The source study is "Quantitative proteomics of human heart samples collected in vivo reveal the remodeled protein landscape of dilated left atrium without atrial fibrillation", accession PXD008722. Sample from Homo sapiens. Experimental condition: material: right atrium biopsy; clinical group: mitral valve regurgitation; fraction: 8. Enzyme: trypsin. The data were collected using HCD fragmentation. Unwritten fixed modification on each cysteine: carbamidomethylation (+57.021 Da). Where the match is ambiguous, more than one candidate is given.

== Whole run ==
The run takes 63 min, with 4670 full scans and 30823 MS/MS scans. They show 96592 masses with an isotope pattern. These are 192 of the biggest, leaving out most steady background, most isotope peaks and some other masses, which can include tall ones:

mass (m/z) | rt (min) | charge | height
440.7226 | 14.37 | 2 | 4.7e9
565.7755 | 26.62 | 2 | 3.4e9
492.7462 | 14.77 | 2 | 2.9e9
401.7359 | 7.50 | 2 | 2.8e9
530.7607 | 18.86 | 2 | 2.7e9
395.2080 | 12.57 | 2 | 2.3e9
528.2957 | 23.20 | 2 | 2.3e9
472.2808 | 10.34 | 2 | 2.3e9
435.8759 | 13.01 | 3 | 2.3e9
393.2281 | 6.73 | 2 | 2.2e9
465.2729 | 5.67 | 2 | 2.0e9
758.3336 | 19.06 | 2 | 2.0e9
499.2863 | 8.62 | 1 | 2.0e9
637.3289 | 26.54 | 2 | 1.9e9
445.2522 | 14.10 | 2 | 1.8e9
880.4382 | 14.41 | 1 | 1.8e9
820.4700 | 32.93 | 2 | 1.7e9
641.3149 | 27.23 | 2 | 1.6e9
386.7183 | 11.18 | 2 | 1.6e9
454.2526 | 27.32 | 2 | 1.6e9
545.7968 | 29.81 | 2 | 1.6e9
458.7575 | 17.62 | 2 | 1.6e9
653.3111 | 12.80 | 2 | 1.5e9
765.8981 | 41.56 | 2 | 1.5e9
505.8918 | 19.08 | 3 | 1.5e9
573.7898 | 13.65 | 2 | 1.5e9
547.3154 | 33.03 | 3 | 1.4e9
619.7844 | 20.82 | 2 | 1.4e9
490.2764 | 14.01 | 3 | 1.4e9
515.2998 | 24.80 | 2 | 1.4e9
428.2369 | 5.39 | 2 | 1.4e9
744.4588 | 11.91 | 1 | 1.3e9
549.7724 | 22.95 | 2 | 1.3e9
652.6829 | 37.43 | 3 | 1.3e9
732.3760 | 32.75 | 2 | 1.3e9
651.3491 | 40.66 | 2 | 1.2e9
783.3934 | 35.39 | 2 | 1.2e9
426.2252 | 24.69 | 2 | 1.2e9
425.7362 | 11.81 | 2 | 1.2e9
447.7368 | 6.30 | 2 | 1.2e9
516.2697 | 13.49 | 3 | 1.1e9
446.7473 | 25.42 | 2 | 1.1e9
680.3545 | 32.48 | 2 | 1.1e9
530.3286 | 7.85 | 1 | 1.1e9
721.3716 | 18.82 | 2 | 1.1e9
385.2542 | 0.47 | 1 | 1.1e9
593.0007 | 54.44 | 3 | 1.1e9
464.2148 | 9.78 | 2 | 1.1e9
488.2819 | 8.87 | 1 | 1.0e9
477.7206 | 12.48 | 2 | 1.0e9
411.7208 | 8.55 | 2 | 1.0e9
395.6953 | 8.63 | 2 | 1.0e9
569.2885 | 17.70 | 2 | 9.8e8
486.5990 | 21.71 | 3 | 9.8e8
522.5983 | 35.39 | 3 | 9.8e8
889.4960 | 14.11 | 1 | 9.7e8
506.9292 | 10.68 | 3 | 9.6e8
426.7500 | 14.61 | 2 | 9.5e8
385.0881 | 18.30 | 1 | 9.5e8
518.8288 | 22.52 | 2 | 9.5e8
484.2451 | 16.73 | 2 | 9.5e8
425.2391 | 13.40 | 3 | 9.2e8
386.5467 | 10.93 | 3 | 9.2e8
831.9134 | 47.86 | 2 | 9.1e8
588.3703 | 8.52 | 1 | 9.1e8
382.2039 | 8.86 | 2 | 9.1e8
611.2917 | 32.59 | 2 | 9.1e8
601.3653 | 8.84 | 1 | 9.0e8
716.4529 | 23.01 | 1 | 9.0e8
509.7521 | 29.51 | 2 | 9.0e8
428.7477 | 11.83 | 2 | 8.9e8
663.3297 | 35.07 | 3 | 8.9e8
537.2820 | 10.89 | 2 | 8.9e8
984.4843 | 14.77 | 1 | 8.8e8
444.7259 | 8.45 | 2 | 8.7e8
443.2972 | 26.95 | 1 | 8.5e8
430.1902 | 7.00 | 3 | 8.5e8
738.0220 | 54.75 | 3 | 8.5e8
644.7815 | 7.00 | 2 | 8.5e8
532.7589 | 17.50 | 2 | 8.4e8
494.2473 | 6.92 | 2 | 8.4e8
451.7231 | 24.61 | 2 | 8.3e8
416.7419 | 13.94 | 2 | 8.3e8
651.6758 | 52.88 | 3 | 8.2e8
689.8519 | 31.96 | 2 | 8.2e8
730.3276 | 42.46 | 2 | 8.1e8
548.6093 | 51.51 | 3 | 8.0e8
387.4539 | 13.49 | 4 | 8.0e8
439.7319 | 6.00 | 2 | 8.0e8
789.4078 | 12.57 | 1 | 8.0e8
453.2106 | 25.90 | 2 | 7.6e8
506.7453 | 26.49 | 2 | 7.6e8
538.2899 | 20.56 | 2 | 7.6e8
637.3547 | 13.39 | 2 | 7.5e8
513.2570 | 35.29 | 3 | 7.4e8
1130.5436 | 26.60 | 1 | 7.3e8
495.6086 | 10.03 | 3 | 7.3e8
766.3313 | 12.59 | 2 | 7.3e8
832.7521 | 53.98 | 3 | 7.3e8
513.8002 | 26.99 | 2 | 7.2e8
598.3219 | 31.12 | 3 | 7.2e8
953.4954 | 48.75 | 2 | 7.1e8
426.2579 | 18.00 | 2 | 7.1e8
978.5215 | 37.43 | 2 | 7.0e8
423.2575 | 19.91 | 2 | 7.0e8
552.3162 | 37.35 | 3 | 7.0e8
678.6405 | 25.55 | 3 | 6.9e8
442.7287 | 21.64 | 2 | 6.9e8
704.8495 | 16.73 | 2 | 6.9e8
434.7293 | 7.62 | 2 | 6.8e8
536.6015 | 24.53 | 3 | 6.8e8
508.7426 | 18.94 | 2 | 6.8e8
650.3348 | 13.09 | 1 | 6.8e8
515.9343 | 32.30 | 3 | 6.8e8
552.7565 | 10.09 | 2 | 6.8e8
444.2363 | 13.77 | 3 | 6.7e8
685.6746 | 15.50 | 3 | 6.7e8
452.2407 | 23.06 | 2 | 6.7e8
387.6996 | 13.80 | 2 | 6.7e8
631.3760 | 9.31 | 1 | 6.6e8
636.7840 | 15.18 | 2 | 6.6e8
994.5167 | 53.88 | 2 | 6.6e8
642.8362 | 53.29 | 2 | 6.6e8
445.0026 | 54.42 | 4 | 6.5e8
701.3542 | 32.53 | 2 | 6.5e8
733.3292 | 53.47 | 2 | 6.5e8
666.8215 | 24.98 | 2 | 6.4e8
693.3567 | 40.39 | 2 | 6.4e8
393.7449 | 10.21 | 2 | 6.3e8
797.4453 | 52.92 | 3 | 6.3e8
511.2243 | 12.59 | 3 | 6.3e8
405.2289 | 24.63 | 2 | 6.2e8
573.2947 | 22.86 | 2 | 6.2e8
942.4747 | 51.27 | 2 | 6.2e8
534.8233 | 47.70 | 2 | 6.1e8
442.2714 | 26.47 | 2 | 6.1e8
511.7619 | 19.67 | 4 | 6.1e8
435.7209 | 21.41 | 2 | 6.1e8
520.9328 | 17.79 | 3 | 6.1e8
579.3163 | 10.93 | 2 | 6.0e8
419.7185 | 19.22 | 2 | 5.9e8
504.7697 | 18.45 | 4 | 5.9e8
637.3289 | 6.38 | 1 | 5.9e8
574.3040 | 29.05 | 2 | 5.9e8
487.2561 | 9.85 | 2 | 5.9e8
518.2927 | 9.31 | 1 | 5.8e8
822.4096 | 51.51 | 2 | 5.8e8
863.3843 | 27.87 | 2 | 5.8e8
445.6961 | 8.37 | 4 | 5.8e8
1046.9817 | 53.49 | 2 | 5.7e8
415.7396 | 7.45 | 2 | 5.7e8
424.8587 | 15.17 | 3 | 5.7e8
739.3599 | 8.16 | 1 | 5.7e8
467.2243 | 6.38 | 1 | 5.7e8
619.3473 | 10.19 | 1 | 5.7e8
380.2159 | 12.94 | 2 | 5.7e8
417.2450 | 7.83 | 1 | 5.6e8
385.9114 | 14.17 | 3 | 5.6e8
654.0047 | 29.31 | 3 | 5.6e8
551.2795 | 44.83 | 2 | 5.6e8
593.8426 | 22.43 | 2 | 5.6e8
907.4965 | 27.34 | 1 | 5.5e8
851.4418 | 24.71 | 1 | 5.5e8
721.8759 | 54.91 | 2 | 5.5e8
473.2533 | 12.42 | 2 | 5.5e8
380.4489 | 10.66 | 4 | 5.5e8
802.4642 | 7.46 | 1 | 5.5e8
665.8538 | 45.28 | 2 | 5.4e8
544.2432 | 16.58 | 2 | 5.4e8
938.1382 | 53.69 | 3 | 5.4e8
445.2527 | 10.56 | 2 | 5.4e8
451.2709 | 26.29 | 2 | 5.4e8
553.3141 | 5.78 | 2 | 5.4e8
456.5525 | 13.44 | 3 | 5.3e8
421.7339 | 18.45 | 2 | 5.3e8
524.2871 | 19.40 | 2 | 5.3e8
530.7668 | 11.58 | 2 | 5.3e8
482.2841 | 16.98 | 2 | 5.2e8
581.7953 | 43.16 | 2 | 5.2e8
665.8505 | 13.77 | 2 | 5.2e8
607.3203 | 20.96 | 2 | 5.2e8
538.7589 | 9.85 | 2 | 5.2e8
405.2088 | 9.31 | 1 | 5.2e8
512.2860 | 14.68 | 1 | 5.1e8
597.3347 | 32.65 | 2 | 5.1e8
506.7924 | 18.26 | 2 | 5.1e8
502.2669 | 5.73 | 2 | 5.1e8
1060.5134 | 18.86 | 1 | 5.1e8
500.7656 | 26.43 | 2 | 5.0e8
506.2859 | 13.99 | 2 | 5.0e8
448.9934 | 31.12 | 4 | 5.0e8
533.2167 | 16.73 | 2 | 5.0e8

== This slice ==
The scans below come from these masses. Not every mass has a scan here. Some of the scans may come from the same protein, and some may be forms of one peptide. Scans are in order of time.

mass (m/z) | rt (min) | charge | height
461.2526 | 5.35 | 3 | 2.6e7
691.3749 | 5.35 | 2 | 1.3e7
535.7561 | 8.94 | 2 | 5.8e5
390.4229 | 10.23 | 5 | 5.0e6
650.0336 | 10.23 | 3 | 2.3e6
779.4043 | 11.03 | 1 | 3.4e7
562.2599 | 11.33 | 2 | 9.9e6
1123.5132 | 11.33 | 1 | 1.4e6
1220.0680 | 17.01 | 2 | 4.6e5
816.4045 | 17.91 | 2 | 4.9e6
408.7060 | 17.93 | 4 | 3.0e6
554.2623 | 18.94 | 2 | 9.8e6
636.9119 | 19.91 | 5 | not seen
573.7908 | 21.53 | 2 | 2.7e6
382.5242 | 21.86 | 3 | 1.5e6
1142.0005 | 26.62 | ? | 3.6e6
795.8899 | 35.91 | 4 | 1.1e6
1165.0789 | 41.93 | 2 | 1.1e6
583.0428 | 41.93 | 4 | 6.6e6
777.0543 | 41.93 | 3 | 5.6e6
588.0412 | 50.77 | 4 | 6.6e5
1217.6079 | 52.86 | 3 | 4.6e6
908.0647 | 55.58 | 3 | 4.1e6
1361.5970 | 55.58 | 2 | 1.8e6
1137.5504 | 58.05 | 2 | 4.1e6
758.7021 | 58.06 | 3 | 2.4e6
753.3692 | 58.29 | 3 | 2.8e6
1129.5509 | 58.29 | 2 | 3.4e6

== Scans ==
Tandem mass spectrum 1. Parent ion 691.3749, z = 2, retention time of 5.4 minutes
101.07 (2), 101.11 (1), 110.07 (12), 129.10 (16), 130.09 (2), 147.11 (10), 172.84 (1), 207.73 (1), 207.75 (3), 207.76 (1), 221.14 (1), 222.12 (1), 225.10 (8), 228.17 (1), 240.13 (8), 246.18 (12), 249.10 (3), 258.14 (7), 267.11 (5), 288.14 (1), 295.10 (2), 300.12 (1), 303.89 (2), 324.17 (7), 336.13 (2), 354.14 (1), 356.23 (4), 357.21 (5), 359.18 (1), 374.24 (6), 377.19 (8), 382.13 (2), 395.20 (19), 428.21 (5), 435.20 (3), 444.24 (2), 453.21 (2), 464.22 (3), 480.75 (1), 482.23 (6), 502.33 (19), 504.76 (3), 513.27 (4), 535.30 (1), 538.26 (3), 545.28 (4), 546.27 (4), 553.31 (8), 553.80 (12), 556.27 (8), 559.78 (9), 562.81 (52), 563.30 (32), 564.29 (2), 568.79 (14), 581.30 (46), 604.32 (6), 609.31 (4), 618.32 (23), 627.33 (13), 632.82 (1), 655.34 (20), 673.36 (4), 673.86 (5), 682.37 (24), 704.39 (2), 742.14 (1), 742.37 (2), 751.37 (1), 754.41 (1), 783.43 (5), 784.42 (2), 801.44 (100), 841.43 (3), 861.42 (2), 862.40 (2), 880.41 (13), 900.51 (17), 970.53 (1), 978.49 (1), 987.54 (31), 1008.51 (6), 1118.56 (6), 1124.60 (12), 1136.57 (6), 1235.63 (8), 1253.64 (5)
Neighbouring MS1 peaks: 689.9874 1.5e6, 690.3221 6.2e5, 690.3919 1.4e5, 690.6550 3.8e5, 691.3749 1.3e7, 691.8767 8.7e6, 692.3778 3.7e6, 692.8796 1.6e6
Interpretation: KEHSVPSDKQVK
ID confidence: near certain
Alternative assignments: n/a
Annotated peaks:
801.44: y7
562.81: y10^2
581.30: b5
987.54: y9
682.37: precursor-H2O^2
618.32: b11^2
655.34: PSDKQV internal
395.20: b3
502.33: y4
900.51: y8
129.10: y1-H2O
568.79: b10^2
880.41: b8
627.33: y11^2
246.18: y2
110.07: immonium H
553.80: y10-H2O^2
1124.60: y10
147.11: y1
559.78: b10-H2O^2
225.10: HS internal
556.27: PSDKQ internal
377.19: b3-H2O
1235.63: b11
240.13: b2-H2O
553.31: a5
258.14: b2
324.17: HSV internal
1008.51: b9
374.24: y3
482.23: b4
1136.57: b10
1118.56: b10-H2O
428.21: PSDK internal
1253.64: y11
357.21: y3-NH3
783.43: y7-H2O
267.11: EH internal
356.23: y3-H2O
609.31: b11-H2O^2
464.22: b4-H2O
504.76: b9^2
249.10: EH-H2O internal
101.07: immonium Q
862.40: b8-H2O
130.09: y1-NH3
336.13: EHS-H2O internal
704.39: y6
453.21: EHSV internal
784.42: y7-NH3
354.14: EHS internal
300.12: PSD internal
101.11: a1
228.17: y2-H2O

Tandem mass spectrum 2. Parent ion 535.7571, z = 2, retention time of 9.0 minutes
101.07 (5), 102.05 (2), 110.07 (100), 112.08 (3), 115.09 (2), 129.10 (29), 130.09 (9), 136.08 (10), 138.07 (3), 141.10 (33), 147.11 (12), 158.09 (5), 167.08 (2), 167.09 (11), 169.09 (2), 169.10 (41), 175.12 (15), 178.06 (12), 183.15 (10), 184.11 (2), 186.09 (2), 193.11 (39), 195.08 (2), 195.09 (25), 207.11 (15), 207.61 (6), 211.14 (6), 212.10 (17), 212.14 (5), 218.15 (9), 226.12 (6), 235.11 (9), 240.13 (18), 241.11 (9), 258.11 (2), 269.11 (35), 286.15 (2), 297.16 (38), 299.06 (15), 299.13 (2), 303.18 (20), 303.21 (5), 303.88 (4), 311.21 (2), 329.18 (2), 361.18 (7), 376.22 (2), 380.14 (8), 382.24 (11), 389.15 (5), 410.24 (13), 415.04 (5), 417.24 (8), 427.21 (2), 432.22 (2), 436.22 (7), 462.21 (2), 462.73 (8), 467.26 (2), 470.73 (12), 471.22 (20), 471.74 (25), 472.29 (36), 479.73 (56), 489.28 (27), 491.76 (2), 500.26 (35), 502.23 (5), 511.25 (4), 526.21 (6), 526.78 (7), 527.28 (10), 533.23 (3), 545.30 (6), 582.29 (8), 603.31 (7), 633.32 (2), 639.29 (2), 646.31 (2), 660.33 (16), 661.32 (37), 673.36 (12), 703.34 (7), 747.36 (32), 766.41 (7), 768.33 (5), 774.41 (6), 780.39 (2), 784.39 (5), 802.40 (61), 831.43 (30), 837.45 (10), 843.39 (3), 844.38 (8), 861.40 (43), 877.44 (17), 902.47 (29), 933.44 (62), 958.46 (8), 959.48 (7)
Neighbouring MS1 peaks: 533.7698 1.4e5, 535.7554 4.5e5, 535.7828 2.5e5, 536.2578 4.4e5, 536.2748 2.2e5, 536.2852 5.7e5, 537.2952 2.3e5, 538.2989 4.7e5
Interpretation: HMEQIEQR
ID confidence: near certain
Alternative assignments: n/a
Annotated peaks:
110.07: immonium H
933.44: y7
802.40: y6
269.11: b2
303.18: y2
175.12: y1
673.36: y5
241.11: a2
380.14: b3-H2O
526.21: b4
545.30: y4
158.09: y1-NH3
784.39: y6-H2O
101.07: immonium Q
768.33: b6
389.15: MEQ internal
432.22: y3
286.15: y2-NH3
102.05: immonium E
639.29: b5

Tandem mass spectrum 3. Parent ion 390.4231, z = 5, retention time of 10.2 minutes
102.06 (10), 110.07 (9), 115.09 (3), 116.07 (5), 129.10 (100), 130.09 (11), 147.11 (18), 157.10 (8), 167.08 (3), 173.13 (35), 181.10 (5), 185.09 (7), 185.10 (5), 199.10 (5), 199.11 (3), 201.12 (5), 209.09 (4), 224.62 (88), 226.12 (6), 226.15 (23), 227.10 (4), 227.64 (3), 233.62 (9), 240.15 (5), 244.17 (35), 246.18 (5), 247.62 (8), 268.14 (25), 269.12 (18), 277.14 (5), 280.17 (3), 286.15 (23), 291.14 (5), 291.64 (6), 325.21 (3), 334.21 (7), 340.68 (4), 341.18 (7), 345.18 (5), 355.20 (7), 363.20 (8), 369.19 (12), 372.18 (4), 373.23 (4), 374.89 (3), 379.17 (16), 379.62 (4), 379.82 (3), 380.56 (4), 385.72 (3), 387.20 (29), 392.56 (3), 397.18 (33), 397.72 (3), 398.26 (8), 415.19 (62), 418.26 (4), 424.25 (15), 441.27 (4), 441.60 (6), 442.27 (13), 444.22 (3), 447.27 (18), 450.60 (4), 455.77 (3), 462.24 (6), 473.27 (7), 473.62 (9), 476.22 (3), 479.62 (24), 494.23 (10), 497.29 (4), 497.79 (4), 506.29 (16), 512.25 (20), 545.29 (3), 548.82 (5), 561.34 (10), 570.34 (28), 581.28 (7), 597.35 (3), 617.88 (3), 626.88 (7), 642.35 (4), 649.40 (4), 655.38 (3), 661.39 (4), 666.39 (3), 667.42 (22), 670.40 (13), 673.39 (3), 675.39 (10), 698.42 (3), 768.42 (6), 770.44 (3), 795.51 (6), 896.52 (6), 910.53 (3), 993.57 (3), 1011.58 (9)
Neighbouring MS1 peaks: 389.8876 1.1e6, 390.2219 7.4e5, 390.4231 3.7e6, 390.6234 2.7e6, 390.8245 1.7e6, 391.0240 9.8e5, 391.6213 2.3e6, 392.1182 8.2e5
Interpretation: EREPPSIKTDKPKPTPK
ID confidence: near certain
Alternative assignments: n/a
Annotated peaks:
129.10: y1-H2O
415.19: b3
173.13: SI-CO internal
244.17: y2
397.18: b3-H2O
387.20: a3
570.34: y10^2
268.14: b2-H2O
479.62: y13^3
226.15: y2-H2O
286.15: b2
667.42: y6
512.25: b4
147.11: y1
447.27: y12^3
269.12: b2-NH3
506.29: y9^2
424.25: y4-H2O
442.27: y4
670.40: y12^2
130.09: y1-NH3
494.23: b4-H2O
102.06: a1
561.34: y10-H2O^2
1011.58: y9
398.26: y7^2
247.62: b4-H2O^2
157.10: PS-CO internal
473.27: KTDK internal
334.21: y6^2
626.88: y11^2
185.09: PS internal
795.51: y7
181.10: PT-H2O internal
199.10: b3-H2O^2
345.18: KTD internal
201.12: SI internal
497.79: y9-H2O^2 13C
661.39: y12-H2O^2
418.26: y11^3
642.35: PSIKTD internal
209.09: EP-H2O internal
649.40: y6-H2O
497.29: y9-H2O^2
227.10: EP internal
380.56: y10^3
455.77: y8^2
910.53: y8
167.08: PS-H2O internal
993.57: y9-H2O
325.21: y6-H2O^2
199.11: PT internal
617.88: y11-H2O^2

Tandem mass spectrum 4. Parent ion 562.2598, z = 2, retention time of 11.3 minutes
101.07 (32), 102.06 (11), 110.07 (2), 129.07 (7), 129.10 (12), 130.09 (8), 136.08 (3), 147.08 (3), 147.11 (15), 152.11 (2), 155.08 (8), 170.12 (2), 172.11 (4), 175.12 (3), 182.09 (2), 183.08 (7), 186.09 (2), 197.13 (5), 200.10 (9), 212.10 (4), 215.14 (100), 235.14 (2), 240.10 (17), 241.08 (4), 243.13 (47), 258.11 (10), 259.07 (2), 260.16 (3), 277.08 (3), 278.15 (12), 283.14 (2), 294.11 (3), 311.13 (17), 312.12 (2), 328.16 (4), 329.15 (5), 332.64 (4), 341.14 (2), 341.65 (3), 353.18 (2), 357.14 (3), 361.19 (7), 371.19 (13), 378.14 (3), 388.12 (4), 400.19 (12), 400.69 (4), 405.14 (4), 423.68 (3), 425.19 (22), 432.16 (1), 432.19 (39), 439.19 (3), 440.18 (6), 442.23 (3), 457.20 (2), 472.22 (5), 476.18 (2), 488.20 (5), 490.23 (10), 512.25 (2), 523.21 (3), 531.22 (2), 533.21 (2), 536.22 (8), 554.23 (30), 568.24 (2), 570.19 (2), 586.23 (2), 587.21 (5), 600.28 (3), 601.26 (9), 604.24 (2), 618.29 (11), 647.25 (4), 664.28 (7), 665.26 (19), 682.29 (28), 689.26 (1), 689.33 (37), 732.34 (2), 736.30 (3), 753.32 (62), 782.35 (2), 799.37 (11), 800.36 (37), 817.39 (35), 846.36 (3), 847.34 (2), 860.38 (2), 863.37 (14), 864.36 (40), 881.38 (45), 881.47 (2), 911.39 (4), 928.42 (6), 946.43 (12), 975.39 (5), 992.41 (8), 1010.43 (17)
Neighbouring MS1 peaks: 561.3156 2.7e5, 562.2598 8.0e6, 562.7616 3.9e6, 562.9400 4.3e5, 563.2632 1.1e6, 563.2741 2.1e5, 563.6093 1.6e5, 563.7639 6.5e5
Interpretation: LEQAQEM(+15.99)MK
ID confidence: near certain
Alternative assignments: n/a
Annotated peaks:
215.14: a2
753.32: y6
243.13: b2
881.38: y7
864.36: y7-NH3
432.19: y7-H2O^2
689.33: y6-CH4SO
817.39: y7-CH4SO
101.07: immonium Q
554.23: y4
682.29: y5
425.19: y3
665.26: y5-NH3
311.13: EQA-H2O internal
1010.43: y8
240.10: EQ-H2O internal
147.11: y1
863.37: y7-H2O
371.19: b3
129.10: y1-H2O
946.43: y8-CH4SO
278.15: y2
102.06: immonium E
618.29: y5-CH4SO
258.11: EQ internal
490.23: y4-CH4SO
200.10: QA internal
992.41: y8-H2O
130.09: y1-NH3
536.22: y4-H2O
664.28: y5-H2O
361.19: y3-CH4SO
329.15: EQA internal
332.64: y5-H2O^2
328.16: QAQ internal
172.11: QA-CO internal
405.14: QEM(+15.99) internal
277.08: EM(+15.99) internal
736.30: y6-NH3
341.65: y5^2
442.23: b4
846.36: b7
476.18: AQEM(+15.99) internal
457.20: EQAQ internal
353.18: b3-H2O
259.07: EM(+15.99)-H2O internal

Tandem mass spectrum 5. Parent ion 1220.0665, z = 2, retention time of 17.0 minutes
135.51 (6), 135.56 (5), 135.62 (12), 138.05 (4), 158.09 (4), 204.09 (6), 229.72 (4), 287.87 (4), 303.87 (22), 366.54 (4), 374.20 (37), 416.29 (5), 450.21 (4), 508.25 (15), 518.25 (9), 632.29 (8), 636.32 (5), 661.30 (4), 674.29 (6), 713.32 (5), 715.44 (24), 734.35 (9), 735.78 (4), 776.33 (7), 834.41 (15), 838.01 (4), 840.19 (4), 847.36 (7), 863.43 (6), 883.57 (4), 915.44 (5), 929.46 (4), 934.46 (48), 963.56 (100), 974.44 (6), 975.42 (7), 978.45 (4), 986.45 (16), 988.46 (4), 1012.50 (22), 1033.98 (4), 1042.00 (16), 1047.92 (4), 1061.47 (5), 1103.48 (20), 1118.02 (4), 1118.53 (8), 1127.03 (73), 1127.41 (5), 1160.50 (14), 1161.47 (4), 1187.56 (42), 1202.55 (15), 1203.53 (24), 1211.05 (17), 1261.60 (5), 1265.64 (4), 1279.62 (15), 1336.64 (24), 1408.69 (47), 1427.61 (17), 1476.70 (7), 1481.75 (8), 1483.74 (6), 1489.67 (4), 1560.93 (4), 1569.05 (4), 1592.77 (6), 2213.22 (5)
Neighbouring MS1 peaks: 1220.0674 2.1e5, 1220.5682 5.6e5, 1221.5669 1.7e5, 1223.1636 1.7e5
Interpretation: GEP(+15.99)GPQGHAGAQGPP(+15.99)GPP(+15.99)GINGSP(+15.99)GGK
ID confidence: likely
Alternative assignments: n/a
Annotated peaks:
1127.03: y25^2
374.20: y4
1336.64: y15
1012.50: y11
1103.48: b12
1211.05: precursor-H2O^2
1427.61: b16
1042.00: y23^2
1279.62: y14
1160.50: b13
518.25: y6
632.29: y7
1118.53: y25-H2O^2 13C
975.42: b11
847.36: b9
776.33: b8
1592.77: y18
915.44: y10
1261.60: y14-H2O
1118.02: y25-H2O^2

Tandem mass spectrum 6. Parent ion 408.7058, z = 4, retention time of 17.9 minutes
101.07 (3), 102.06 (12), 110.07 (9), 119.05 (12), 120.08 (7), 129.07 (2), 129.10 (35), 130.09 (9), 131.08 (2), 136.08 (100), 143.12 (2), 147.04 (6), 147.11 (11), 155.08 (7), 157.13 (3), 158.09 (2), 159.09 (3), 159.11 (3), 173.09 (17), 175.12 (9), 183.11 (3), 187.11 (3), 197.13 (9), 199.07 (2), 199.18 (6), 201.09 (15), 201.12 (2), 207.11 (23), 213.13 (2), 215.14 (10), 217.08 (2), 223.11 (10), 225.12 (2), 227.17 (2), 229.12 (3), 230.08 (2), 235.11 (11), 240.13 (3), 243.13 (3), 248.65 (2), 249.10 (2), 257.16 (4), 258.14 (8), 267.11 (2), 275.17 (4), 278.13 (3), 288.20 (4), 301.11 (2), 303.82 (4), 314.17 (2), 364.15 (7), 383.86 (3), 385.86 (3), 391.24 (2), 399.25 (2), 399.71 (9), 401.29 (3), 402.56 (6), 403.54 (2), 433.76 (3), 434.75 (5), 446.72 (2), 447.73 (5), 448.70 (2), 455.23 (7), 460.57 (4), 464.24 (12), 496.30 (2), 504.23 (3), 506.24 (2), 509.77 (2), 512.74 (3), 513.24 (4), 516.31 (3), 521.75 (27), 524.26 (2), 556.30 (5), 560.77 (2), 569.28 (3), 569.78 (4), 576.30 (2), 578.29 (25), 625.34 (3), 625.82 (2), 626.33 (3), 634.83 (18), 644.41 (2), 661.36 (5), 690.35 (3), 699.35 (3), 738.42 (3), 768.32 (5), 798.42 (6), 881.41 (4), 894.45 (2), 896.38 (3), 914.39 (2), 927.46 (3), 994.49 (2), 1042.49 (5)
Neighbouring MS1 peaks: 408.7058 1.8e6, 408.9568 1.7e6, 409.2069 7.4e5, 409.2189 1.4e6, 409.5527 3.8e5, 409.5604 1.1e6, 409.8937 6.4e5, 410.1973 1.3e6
Interpretation: YAELLDEHRTEQK
ID confidence: near certain
Alternative assignments: n/a
Annotated peaks:
136.08: immonium Y
129.10: y1-H2O
521.75: y8^2
578.29: y9^2
207.11: a2
634.83: y10^2
173.09: AE-CO internal
201.09: AE internal
102.06: immonium E
464.24: y7^2
235.11: b2
147.11: y1
215.14: EL-CO internal
110.07: immonium H
399.71: y6^2
130.09: y1-NH3
258.14: y2-NH3
455.23: y7-H2O^2
364.15: b3
798.42: y6
199.18: LL-CO internal
1042.49: y8
661.36: y5
513.24: y8-NH3^2
275.17: y2
257.16: y2-H2O
569.78: y9-NH3^2
243.13: EL internal
569.28: y9-H2O^2
699.35: y11^2
229.12: LD internal
690.35: y11-H2O^2
626.33: y10-H2O^2 13C
927.46: y7
101.07: immonium Q
385.86: y9^3
512.74: y8-H2O^2
201.12: LD-CO internal
314.17: AEL internal
225.12: EL-H2O internal
227.17: LL internal
625.82: y10-H2O^2
524.26: EHRT internal
249.10: EH-H2O internal
267.11: EH internal

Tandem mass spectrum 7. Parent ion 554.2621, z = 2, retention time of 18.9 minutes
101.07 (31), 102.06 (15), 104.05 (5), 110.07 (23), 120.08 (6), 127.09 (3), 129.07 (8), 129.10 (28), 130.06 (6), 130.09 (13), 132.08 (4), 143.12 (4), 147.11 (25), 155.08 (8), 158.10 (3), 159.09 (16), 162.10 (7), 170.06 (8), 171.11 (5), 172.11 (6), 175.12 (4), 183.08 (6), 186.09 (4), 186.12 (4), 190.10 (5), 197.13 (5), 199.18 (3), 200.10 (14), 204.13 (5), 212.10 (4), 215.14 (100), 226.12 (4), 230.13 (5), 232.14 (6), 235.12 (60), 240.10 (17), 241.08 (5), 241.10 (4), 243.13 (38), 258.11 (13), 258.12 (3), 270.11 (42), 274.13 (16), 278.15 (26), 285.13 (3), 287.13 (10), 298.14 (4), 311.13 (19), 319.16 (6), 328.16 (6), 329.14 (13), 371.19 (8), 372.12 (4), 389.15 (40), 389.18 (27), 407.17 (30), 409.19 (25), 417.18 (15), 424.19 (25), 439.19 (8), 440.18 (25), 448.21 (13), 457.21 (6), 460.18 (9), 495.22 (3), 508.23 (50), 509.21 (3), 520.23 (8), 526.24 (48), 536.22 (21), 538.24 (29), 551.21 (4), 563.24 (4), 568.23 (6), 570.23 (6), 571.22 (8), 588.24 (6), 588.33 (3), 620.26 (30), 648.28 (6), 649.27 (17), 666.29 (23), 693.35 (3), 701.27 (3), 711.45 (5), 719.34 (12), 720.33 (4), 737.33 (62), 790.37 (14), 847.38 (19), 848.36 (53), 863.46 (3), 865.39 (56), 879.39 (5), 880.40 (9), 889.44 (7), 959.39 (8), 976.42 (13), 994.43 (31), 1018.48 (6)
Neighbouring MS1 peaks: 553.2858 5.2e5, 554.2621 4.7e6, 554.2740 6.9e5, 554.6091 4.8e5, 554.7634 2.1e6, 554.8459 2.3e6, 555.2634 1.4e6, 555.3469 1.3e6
Relative to scan 4, the neutral mass is about 16.00 Da lighter. Recurring here: that scan's b2, b3, y1 and y2. Shifted by that mass: scan 4's y3 to 409.19, y4 to 538.24, y5 to 666.29, y6 to 737.33, y7 to 865.39.
Interpretation: LEQAQEMMK
ID confidence: near certain
Alternative assignments: n/a
Annotated peaks:
215.14: a2
737.33: y6
865.39: y7
848.36: y7-NH3
243.13: b2
101.07: immonium Q
994.43: y8
538.24: y4
129.10: y1-H2O
278.15: y2
409.19: y3
424.19: y7-H2O^2
147.11: y1
666.29: y5
847.38: y7-H2O
311.13: EQA-H2O internal
649.27: y5-NH3
102.06: immonium E
329.14: EQA internal
976.42: y8-H2O
130.09: y1-NH3
460.18: AQEM internal
371.19: b3
520.23: y4-H2O
648.28: y5-H2O
328.16: QAQ internal
457.21: EQAQ internal
104.05: immonium M

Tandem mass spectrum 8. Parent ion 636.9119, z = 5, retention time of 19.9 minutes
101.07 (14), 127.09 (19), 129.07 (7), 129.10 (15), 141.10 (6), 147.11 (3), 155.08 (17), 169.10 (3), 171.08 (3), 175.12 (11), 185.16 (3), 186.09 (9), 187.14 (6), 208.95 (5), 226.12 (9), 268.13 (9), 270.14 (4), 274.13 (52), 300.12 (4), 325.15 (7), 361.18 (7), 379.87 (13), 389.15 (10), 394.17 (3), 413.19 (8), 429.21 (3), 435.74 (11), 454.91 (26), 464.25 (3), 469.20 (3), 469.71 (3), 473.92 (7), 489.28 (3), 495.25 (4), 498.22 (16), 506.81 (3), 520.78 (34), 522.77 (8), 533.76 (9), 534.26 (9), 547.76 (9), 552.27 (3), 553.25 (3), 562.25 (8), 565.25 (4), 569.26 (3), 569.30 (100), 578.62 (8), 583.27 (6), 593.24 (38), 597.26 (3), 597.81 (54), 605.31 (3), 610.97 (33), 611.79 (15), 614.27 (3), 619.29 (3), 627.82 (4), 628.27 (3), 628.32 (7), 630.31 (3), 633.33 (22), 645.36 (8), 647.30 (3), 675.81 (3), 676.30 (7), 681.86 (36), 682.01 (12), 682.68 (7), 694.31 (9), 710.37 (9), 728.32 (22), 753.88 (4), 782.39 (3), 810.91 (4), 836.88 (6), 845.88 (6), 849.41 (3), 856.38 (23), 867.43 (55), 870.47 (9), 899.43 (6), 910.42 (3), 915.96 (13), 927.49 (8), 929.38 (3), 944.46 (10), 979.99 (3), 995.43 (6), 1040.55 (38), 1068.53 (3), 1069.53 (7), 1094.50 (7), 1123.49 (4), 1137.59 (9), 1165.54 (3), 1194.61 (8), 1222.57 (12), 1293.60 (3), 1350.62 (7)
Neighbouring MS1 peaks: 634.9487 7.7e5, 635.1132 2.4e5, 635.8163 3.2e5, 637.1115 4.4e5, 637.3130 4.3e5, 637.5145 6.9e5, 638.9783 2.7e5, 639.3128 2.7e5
Interpretation: GAP(+15.99)GEKGEGGPP(+15.99)GVAGPP(+15.99)GGSGPAGPP(+15.99)GPQGVKGER
ID confidence: likely
Alternative assignments: n/a
Annotated peaks:
569.30: y11^2
867.43: y19^2
597.81: y12^2
1040.55: y10
681.86: y14^2
520.78: y10^2
610.97: y20^3
454.91: y14^3
856.38: b10
633.33: y13^2
127.09: GP-CO internal
155.08: GP internal
611.79: b14^2
101.07: a2
915.96: y20^2
379.87: y11^3
1222.57: b14
175.12: y1
435.74: y8^2
944.46: y21^2
1137.59: y11
226.12: PQ internal
710.37: y15^2
268.13: GPP(+15.99) internal
186.09: QG internal
870.47: y8
645.36: y6
1194.61: y12
578.62: y19^3
562.25: b13^2
927.49: y9
129.07: b2
1350.62: b16
473.92: y15^3
361.18: y3
325.15: GGPP(+15.99) internal
141.10: PA-CO internal
1123.49: b13
300.12: P(+15.99)GE internal
753.88: y16^2
810.91: y18^2
270.14: P(+15.99)GV internal
495.25: PP(+15.99)GVAG internal
469.20: PP(+15.99)GGSG internal
979.99: y22^2
464.25: y9^2
675.81: b16^2
169.10: PA internal
489.28: y4
1293.60: b15
614.27: P(+15.99)GEKGE internal
552.27: P(+15.99)GPQGV internal
553.25: b13-H2O^2
782.39: y17^2
647.30: b15^2
171.08: P(+15.99)G internal

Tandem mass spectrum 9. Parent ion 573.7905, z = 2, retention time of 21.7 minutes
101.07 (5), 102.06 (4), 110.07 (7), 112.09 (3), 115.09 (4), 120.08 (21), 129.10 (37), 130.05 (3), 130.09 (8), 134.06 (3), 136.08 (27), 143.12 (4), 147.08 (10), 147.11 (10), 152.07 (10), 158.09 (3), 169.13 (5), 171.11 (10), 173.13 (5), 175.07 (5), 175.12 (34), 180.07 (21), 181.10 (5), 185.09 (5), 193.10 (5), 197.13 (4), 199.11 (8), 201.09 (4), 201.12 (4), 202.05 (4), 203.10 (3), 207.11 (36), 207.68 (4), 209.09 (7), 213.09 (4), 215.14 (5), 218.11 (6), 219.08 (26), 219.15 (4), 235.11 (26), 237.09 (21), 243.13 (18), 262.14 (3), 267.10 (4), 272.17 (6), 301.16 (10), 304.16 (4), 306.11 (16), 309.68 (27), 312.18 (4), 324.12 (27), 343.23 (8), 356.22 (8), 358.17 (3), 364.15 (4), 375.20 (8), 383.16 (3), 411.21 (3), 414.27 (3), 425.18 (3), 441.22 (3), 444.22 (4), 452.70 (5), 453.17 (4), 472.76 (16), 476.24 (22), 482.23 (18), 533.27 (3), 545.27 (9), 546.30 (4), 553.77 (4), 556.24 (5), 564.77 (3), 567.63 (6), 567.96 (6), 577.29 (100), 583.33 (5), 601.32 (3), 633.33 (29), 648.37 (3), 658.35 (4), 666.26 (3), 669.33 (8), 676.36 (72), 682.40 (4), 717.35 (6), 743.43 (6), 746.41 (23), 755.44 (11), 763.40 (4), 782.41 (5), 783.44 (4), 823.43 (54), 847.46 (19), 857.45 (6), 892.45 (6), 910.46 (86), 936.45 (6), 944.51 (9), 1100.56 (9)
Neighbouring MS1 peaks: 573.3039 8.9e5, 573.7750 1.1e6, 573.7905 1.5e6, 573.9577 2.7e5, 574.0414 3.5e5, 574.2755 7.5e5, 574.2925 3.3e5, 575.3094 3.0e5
Interpretation: DSPTLSNSGIR
ID confidence: very likely
Alternative assignments: n/a
Annotated peaks:
175.12: y1
633.33: y6
746.41: y7
847.46: y8
472.76: y9^2
944.51: y9
175.07: a2
546.30: y5
158.09: y1-NH3
383.16: b4-H2O
112.09: immonium R-NH3

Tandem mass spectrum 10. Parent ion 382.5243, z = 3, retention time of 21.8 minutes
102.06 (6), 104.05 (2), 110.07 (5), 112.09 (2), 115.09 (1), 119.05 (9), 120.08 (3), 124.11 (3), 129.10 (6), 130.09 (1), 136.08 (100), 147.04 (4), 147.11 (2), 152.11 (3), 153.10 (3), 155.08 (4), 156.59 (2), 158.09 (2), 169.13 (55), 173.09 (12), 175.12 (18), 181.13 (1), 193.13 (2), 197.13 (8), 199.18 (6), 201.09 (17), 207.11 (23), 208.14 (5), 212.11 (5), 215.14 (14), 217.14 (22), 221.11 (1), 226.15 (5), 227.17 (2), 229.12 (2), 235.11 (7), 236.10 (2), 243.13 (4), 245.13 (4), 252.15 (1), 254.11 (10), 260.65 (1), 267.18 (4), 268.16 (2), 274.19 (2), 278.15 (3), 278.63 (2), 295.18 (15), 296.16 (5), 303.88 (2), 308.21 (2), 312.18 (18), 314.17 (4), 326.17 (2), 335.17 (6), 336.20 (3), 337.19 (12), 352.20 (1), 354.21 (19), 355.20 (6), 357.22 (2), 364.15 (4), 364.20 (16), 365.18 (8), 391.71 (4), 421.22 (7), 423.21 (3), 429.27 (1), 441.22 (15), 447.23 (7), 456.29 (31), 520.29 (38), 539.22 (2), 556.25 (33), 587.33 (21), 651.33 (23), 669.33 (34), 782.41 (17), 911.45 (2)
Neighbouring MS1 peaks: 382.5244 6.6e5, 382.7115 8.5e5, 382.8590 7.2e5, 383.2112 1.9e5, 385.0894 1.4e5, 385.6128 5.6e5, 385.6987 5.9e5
Compared with scan 6, this peptide measures about 486.24 Da lighter. Recurring here: that scan's b2 and b3. Shifted by that mass, divided by the ion's charge: that scan's y5 to 175.12 (y1 here), y6 to 312.18 (y2 here), y6^2 to 156.59 (y2^2 here), y7 to 441.22 (y3 here), y7^2 to 221.11 (y3^2 here).
Interpretation: YAELLDEHR
ID confidence: near certain
Alternative assignments: n/a
Annotated peaks:
136.08: immonium Y
669.33: y5
556.25: y4
207.11: a2
175.12: y1
312.18: y2
201.09: AE internal
782.41: y6
441.22: y3
215.14: EL-CO internal
173.09: AE-CO internal
235.11: b2
447.23: y7-H2O^2
335.17: y5^2
102.06: immonium E
199.18: LL-CO internal
212.11: y3-H2O^2
296.16: AEL-H2O internal
110.07: immonium H
314.17: AEL internal
243.13: EL internal
364.15: b3
391.71: y6^2
423.21: y3-H2O
539.22: y4-NH3
326.17: y5-H2O^2
278.63: y4^2
156.59: y2^2
229.12: LD internal
911.45: y7
158.09: y1-NH3
227.17: LL internal
112.09: immonium R-NH3
221.11: y3^2

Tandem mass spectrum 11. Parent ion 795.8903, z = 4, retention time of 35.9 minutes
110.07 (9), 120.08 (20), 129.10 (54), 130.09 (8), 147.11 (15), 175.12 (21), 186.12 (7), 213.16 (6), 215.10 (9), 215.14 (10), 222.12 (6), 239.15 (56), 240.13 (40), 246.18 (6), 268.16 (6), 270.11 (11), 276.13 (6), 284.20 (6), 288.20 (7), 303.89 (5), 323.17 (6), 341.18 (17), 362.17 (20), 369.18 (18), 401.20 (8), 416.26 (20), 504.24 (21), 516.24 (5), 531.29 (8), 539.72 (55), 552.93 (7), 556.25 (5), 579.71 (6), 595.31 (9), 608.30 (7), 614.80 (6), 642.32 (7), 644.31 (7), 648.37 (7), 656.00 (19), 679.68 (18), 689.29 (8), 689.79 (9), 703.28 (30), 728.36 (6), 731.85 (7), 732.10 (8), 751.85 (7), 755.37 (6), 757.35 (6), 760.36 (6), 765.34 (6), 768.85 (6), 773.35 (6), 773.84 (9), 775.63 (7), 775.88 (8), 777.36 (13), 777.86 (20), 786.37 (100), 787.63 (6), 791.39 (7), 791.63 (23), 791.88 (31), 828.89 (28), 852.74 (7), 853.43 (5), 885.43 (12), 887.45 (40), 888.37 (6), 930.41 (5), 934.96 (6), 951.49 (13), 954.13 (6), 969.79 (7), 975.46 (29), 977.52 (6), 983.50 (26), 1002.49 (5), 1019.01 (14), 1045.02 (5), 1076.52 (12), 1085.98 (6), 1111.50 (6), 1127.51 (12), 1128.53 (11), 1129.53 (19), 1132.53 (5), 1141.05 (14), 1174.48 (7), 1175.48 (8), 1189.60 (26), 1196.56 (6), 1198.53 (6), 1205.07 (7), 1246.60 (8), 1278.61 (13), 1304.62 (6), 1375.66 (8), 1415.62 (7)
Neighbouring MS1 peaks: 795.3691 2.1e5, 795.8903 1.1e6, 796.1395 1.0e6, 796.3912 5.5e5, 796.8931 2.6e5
Interpretation: QKPDGVFQEDAPVIHQEM(+15.99)IGGLRN(+0.98)NNEK
ID confidence: likely
Alternative assignments: QKPDGVFQEDAPVIHQEM(+15.99)IGGLRNN(+0.98)NEK (long shot); QKPDGVFQEDAPVIHQEM(+15.99)IGGLRNNN(+0.98)EK (long shot)
The fragments leave the site open.
Annotated peaks (best match):
239.15: b2-H2O
129.10: y1-H2O
240.13: b2-NH3
791.88: precursor-NH3^4 13C
975.46: y26^3
828.89: y14^2
983.50: y17^2
791.63: precursor-NH3^4
504.24: y4
120.08: b2-H2O^2
656.00: y17^3
679.68: y18^3
369.18: PDGV internal
341.18: KPD internal
147.11: y1
1019.01: y18^2
1141.05: y20^2
1278.61: y22^2
951.49: y17-CH4SO^2
885.43: y15^2
1127.51: b10-NH3
1076.52: y19^2
270.11: PDG internal
110.07: immonium H
1246.60: y22-CH4SO^2
732.10: y26^4 13C
130.09: y1-NH3
751.85: y13-NH3^2
791.39: precursor-H2O^4
1205.07: y21^2
852.74: y22^3
644.31: PDGVFQ internal
552.93: y14^3
608.30: b6-NH3
731.85: y26^4
755.37: b7-NH3
760.36: y13^2
1198.53: b11-NH3
934.96: y16^2
728.36: y13-CH4SO^2
268.16: APV internal
1196.56: y21-NH3^2
853.43: y15-CH4SO^2
1002.49: y9
516.24: PDGVF internal
1132.53: y20-NH3^2

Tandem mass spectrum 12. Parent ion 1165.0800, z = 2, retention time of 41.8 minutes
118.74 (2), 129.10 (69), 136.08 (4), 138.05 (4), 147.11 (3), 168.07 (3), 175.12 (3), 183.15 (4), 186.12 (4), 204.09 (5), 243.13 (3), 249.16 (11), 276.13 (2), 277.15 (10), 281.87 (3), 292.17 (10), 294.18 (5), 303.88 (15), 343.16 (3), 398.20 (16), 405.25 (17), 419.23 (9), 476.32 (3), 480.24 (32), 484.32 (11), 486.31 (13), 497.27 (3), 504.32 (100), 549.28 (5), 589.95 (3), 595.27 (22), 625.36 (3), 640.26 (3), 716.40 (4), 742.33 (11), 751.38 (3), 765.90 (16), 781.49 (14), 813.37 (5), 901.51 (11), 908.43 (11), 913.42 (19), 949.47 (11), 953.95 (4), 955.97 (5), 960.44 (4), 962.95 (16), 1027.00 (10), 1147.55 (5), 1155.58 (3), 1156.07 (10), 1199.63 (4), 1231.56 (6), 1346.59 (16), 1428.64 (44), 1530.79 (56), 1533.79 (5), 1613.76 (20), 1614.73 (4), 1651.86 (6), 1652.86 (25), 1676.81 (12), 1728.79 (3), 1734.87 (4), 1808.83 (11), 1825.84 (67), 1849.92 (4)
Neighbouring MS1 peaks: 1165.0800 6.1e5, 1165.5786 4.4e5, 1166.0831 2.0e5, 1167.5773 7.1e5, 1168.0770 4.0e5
Interpretation: LYKVPDGKPENQFAFN(+0.98)GEFK
ID confidence: near certain
Alternative assignments: n/a
Annotated peaks:
504.32: b4
129.10: y1-H2O
1825.84: y16
1428.64: y12
480.24: y4
595.27: y5
1613.76: y14
913.42: y16^2
405.25: b3
398.20: PDGK internal
962.95: y17^2
486.31: b4-H2O
1808.83: y16-NH3
249.16: a2
742.33: y6
901.51: b8
1156.07: precursor-H2O^2
277.15: b2
1027.00: y18^2
292.17: YK internal
813.37: y7
294.18: y2
1734.87: b15
186.12: GK internal
1849.92: b16
136.08: immonium Y
960.44: y8
953.95: y17-H2O^2
716.40: b6
1728.79: y15
476.32: a4
147.11: y1
276.13: QF internal

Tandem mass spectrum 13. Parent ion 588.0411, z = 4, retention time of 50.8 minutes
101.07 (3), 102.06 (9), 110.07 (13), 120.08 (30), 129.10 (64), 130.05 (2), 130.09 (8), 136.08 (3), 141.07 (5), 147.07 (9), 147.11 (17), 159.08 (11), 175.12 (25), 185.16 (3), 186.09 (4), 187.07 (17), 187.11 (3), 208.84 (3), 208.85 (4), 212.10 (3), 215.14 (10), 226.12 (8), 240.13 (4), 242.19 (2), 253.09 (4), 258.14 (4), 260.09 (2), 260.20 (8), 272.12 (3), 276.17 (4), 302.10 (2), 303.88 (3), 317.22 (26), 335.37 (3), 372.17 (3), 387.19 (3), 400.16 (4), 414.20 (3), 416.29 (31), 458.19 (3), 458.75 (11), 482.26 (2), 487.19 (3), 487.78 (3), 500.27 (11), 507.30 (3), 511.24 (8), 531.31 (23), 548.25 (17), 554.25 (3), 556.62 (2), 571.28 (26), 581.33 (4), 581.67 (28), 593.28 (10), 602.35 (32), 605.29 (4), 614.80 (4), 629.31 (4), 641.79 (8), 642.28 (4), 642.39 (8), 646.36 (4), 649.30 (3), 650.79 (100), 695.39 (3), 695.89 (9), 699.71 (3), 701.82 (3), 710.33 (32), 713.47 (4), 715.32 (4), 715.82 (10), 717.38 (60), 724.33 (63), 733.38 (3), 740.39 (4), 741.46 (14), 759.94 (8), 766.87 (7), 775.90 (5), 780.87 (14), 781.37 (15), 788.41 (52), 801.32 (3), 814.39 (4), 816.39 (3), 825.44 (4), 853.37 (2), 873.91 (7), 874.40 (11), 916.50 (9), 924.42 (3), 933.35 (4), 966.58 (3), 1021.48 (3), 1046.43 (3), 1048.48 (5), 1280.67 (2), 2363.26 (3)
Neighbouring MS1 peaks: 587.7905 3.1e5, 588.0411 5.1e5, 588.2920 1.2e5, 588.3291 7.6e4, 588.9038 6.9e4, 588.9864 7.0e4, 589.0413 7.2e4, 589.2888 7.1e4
Interpretation: KEELEGQSFHDFIADADVGLK isolated at M+1
ID confidence: near certain
Alternative assignments: n/a
Annotated peaks:
650.79: b11^2
129.10: y1-H2O
724.33: b12^2
717.38: y7
788.41: y8
602.35: y6
416.29: y4
120.08: immonium F
317.22: y3
531.31: y5
187.07: EG internal
147.11: y1
781.37: b13^2 13C
780.87: b13^2
110.07: immonium H
159.08: EG-CO internal
874.40: b15^2 13C
500.27: b4
715.82: b12-NH3^2
593.28: b10^2
102.06: immonium E
641.79: b11-H2O^2
260.20: y2
130.09: y1-NH3
873.91: b15^2
1048.48: b9
400.16: FHD internal
814.39: b7
629.31: b5
715.32: b12-H2O^2
253.09: HD internal
186.09: GQ internal
642.28: b11-NH3^2
240.13: b2-H2O
258.14: b2
387.19: b3
101.07: immonium Q
372.17: SFH internal
487.19: SFHD internal
272.12: DVG internal
816.39: b14^2
482.26: b4-H2O
302.10: DAD internal
242.19: y2-H2O

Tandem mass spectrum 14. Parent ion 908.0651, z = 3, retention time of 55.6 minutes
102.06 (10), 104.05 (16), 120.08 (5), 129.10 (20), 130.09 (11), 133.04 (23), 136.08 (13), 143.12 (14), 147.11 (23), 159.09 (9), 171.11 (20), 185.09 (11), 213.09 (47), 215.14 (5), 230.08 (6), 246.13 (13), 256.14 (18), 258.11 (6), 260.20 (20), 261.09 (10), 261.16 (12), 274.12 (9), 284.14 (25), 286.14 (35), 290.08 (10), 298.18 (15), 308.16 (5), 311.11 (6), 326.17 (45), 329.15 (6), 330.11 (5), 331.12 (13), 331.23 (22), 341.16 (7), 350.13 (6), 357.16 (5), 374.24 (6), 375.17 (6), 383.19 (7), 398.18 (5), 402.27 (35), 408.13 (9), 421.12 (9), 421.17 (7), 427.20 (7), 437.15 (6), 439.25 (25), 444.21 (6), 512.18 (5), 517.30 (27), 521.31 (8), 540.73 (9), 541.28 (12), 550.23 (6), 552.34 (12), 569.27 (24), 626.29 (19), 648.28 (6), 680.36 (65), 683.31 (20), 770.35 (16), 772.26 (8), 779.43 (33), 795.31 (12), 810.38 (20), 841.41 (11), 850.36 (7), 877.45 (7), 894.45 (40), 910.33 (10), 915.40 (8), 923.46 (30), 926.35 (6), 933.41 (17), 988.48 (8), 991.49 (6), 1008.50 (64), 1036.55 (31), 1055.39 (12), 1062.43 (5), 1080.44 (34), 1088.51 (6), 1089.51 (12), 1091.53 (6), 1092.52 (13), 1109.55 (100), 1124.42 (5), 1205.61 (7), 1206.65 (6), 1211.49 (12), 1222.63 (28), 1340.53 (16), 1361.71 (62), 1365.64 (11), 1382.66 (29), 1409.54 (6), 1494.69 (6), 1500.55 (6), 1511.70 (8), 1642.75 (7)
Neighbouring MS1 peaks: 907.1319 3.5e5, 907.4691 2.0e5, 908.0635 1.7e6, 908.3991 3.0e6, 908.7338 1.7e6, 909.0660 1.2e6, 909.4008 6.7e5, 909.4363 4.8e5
Interpretation: VADPWGGSYM(+15.99)MECLTNDVYDAALK
ID confidence: near certain
Alternative assignments: n/a
Annotated peaks:
1109.55: y10
680.36: y6
1008.50: y9
213.09: DP internal
894.45: y8
402.27: y4
286.14: b3
1080.44: b10
779.43: y7
1382.66: y12
1222.63: y11
517.30: y5
284.14: PW internal
569.27: b5
147.11: y1
133.04: immonium C(cam)
331.23: y3
260.20: y2
129.10: y1-H2O
171.11: b2
683.31: b7
626.29: b6
256.14: PW-CO internal
933.41: b9
1340.53: b12
104.05: immonium M
770.35: b8
143.12: a2
1092.52: y10-NH3
246.13: CL-CO internal
136.08: immonium Y
331.12: TND internal
1211.49: b11
541.28: a5
185.09: DP-CO internal
130.09: y1-NH3
1365.64: y12-NH3
290.08: EC internal
261.09: ME internal
102.06: immonium E
159.09: immonium W
274.12: CL internal
421.12: MEC internal
408.13: M(+15.99)ME internal
915.40: b9-H2O
1511.70: y13
1205.61: y11-NH3
383.19: b4
341.16: PWG internal
421.17: YDAA internal
1642.75: y14
329.15: NDV internal
1091.53: y10-H2O
1500.55: b13
648.28: PWGGSY internal
258.11: DAA internal
230.08: ND internal
375.17: CLT internal
350.13: YDA internal
311.11: YM(+15.99) internal
444.21: LTND internal
215.14: LT internal
357.16: CLT-H2O internal
1062.43: b10-H2O
398.18: PWGG internal

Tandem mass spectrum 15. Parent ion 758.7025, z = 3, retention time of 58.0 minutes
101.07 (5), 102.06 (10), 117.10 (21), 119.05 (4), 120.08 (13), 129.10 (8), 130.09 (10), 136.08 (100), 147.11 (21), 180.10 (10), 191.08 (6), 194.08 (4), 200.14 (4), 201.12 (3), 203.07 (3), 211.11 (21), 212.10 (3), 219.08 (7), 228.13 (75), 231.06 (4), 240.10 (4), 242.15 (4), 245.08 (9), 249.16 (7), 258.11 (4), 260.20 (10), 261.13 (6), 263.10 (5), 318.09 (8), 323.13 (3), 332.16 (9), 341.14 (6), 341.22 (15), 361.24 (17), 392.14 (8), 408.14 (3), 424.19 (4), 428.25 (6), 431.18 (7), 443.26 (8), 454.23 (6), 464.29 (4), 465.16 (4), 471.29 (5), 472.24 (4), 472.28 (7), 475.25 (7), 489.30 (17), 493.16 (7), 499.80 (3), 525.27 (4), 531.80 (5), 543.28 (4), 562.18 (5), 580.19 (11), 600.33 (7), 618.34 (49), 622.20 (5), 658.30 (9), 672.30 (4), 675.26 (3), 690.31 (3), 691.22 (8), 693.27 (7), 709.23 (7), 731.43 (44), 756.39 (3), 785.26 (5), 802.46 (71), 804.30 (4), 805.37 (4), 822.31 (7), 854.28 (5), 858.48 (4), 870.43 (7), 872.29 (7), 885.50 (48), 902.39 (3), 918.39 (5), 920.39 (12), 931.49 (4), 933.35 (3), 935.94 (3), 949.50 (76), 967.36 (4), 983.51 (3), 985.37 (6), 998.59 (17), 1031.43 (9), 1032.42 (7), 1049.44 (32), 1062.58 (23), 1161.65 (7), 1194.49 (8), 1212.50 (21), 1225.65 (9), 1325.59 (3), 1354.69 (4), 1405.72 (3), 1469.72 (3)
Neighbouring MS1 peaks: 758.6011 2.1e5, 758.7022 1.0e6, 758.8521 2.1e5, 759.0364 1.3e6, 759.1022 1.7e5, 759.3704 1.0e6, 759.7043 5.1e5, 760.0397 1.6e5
Interpretation: VQLSN(+0.98)DFDEYIM(+15.99)AIEQTIK
ID confidence: near certain
Alternative assignments: n/a
Annotated peaks:
136.08: immonium Y
949.50: y8
228.13: b2
802.46: y7
618.34: y5
885.50: y8-CH4SO
731.43: y6
1049.44: b9
1062.58: y9
211.11: b2-NH3
1212.50: b10
147.11: y1
489.30: y4
998.59: y9-CH4SO
361.24: y3
341.22: b3
120.08: immonium F
920.39: b8
130.09: y1-NH3
102.06: immonium E
260.20: y2
245.08: DE internal
658.30: b6
1225.65: y10
332.16: IM(+15.99)A internal
1031.43: b9-H2O
318.09: SN(+0.98)D internal
129.10: y1-H2O
1194.49: b10-H2O
443.26: y8-CH4SO^2
392.14: FDE internal
219.08: M(+15.99)A internal
1161.65: y10-CH4SO
475.25: y8^2
431.18: LSN(+0.98)D internal
472.28: y4-NH3
493.16: N(+0.98)DFD internal
600.33: y5-H2O
1032.42: b9-NH3
428.25: b4
261.13: IM(+15.99) internal
191.08: M(+15.99)A-CO internal
471.29: y4-H2O
263.10: DF internal
101.07: immonium Q
531.80: y9^2
805.37: b7
465.16: SN(+0.98)DF internal
543.28: b5
525.27: b5-H2O
240.10: EQ-H2O internal
258.11: EQ internal
424.19: YIM(+15.99) internal
242.15: QL internal
200.14: a2
472.24: IEQT internal
1354.69: y11
931.49: y8-H2O
231.06: N(+0.98)D internal
1405.72: y12-CH4SO
1325.59: b11
408.14: DEY internal
203.07: SN(+0.98) internal
1469.72: y12
902.39: b8-H2O
201.12: LS internal
499.80: y9-CH4SO^2

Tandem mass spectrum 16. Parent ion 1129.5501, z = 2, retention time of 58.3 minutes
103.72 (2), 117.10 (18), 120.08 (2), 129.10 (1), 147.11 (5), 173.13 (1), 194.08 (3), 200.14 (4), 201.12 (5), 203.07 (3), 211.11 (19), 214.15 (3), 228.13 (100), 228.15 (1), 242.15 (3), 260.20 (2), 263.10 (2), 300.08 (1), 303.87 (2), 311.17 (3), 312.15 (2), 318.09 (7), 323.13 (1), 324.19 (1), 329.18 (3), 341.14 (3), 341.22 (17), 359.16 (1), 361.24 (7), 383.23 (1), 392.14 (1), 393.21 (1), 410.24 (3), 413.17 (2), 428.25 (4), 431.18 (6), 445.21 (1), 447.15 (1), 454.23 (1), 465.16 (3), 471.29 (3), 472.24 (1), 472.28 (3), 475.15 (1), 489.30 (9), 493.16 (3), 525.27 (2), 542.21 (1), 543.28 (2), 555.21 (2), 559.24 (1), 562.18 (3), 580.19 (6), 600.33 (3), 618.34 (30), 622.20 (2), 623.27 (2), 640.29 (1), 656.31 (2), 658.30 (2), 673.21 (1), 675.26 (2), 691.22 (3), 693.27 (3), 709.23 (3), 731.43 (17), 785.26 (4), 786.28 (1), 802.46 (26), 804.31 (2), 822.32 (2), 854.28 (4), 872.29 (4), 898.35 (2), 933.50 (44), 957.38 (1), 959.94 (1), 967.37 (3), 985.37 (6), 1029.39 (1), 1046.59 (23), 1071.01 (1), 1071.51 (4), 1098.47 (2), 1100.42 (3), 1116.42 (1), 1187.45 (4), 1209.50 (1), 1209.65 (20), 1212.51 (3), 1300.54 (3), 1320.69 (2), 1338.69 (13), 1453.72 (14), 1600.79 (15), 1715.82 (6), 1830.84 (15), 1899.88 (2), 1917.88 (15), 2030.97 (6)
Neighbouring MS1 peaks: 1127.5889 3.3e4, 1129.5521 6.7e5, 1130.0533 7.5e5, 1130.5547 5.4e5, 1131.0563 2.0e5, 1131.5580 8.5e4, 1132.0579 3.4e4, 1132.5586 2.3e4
Relative to scan 15, the neutral mass is about 16.00 Da lighter. The peaks in common include scan 15's b10, y1, y2, y3, y4, y5, y6 and y7. Moved by the same mass: that scan's y8 to 933.50, y9 to 1046.59, y10 to 1209.65, y11 to 1338.69, y12 to 1453.72.
Interpretation: VQLSN(+0.98)DFDEYIMAIEQTIK
ID confidence: near certain
Alternative assignments: n/a
Annotated peaks:
228.13: b2
933.50: y8
618.34: y5
802.46: y7
1046.59: y9
1209.65: y10
211.11: b2-NH3
731.43: y6
341.22: b3
1600.79: y13
1830.84: y15
1917.88: y16
1453.72: y12
1338.69: y11
489.30: y4
361.24: y3
318.09: SN(+0.98)D internal
1715.82: y14
2030.97: y17
431.18: LSN(+0.98)D internal
147.11: y1
201.12: LS internal
200.14: a2
428.25: b4
242.15: QL internal
214.15: QL-CO internal
493.16: N(+0.98)DFD internal
465.16: SN(+0.98)DF internal
472.28: y4-NH3
341.14: EQT-H2O internal
600.33: y5-H2O
329.18: QLS internal
203.07: SN(+0.98) internal
410.24: b4-H2O
1212.51: b10
471.29: y4-H2O
311.17: QLS-H2O internal
555.21: FDEY internal
120.08: immonium F
1320.69: y11-H2O
525.27: b5-H2O
263.10: DF internal
260.20: y2
543.28: b5
1899.88: y16-H2O
658.30: b6
472.24: IEQT internal
359.16: EQT internal
392.14: FDE internal
1071.01: y18-H2O^2
129.10: y1-H2O
640.29: b6-H2O
173.13: LS-CO internal
445.21: MAIE internal
324.19: b3-NH3
300.08: SN(+0.98)D-H2O internal

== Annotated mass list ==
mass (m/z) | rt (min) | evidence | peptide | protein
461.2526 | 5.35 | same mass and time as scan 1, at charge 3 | KEHSVPSDKQVK | TRDN
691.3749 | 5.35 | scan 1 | KEHSVPSDKQVK | TRDN
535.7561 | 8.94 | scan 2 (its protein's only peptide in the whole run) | HMEQIEQR | SCAPER (rests on one peptide)
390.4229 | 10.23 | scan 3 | EREPPSIKTDKPKPTPK | TRDN
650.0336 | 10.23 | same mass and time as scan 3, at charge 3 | EREPPSIKTDKPKPTPK | TRDN
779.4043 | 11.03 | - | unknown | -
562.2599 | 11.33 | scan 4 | LEQAQEM(+15.99)MK | TXLNB
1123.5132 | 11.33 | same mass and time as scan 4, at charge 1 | LEQAQEM(+15.99)MK | TXLNB
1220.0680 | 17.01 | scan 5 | GEP(+15.99)GPQGHAGAQGPP(+15.99)GPP(+15.99)GINGSP(+15.99)GGK (uncertain) | COL3A1, if the peptide is right
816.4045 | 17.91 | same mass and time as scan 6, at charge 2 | YAELLDEHRTEQK | TXLNB
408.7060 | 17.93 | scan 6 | YAELLDEHRTEQK | TXLNB
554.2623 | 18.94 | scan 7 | LEQAQEMMK | TXLNB
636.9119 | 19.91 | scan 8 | GAP(+15.99)GEKGEGGPP(+15.99)GVAGPP(+15.99)GGSGPAGPP(+15.99)GPQGVKGER (uncertain) | COL3A1, if the peptide is right
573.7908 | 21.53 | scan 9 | DSPTLSNSGIR | -
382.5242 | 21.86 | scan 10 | YAELLDEHR | TXLNB
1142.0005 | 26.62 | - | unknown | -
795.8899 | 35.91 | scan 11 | QKPDGVFQEDAPVIHQEM(+15.99)IGGLRN(+0.98)NNEK (site uncertain) | C3
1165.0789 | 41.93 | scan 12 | LYKVPDGKPENQFAFN(+0.98)GEFK | PPA2
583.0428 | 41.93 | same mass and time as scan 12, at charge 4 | LYKVPDGKPENQFAFN(+0.98)GEFK | PPA2
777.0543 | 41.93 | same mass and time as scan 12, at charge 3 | LYKVPDGKPENQFAFN(+0.98)GEFK | PPA2
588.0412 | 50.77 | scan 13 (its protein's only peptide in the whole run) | KEELEGQSFHDFIADADVGLK isolated at M+1 | GIMAP7 (rests on one peptide)
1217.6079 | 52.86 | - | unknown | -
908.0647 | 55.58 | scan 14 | VADPWGGSYM(+15.99)MECLTNDVYDAALK | MMUT
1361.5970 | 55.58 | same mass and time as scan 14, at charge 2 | VADPWGGSYM(+15.99)MECLTNDVYDAALK | MMUT
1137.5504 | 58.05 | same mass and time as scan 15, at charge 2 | VQLSN(+0.98)DFDEYIM(+15.99)AIEQTIK | C3
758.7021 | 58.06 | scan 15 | VQLSN(+0.98)DFDEYIM(+15.99)AIEQTIK | C3
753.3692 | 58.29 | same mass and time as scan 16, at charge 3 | VQLSN(+0.98)DFDEYIMAIEQTIK | C3
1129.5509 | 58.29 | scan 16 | VQLSN(+0.98)DFDEYIMAIEQTIK | C3

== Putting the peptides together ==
- Scans 1 and 3: 2 peptides of Triadin (TRDN, Q13061). These scans cover residues 412-423 and 586-602 of its 729 residues.
- Scans 4, 6, 7 and 10: 3 peptides of Beta-taxilin (TXLNB, Q8N3L3). These scans cover residues 169-181 and 314-322 of its 684 residues.
- Scans 11, 15 and 16: 2 peptides of Complement C3 (C3, P01024). These scans cover residues 1112-1139 and 1552-1570 of its 1663 residues.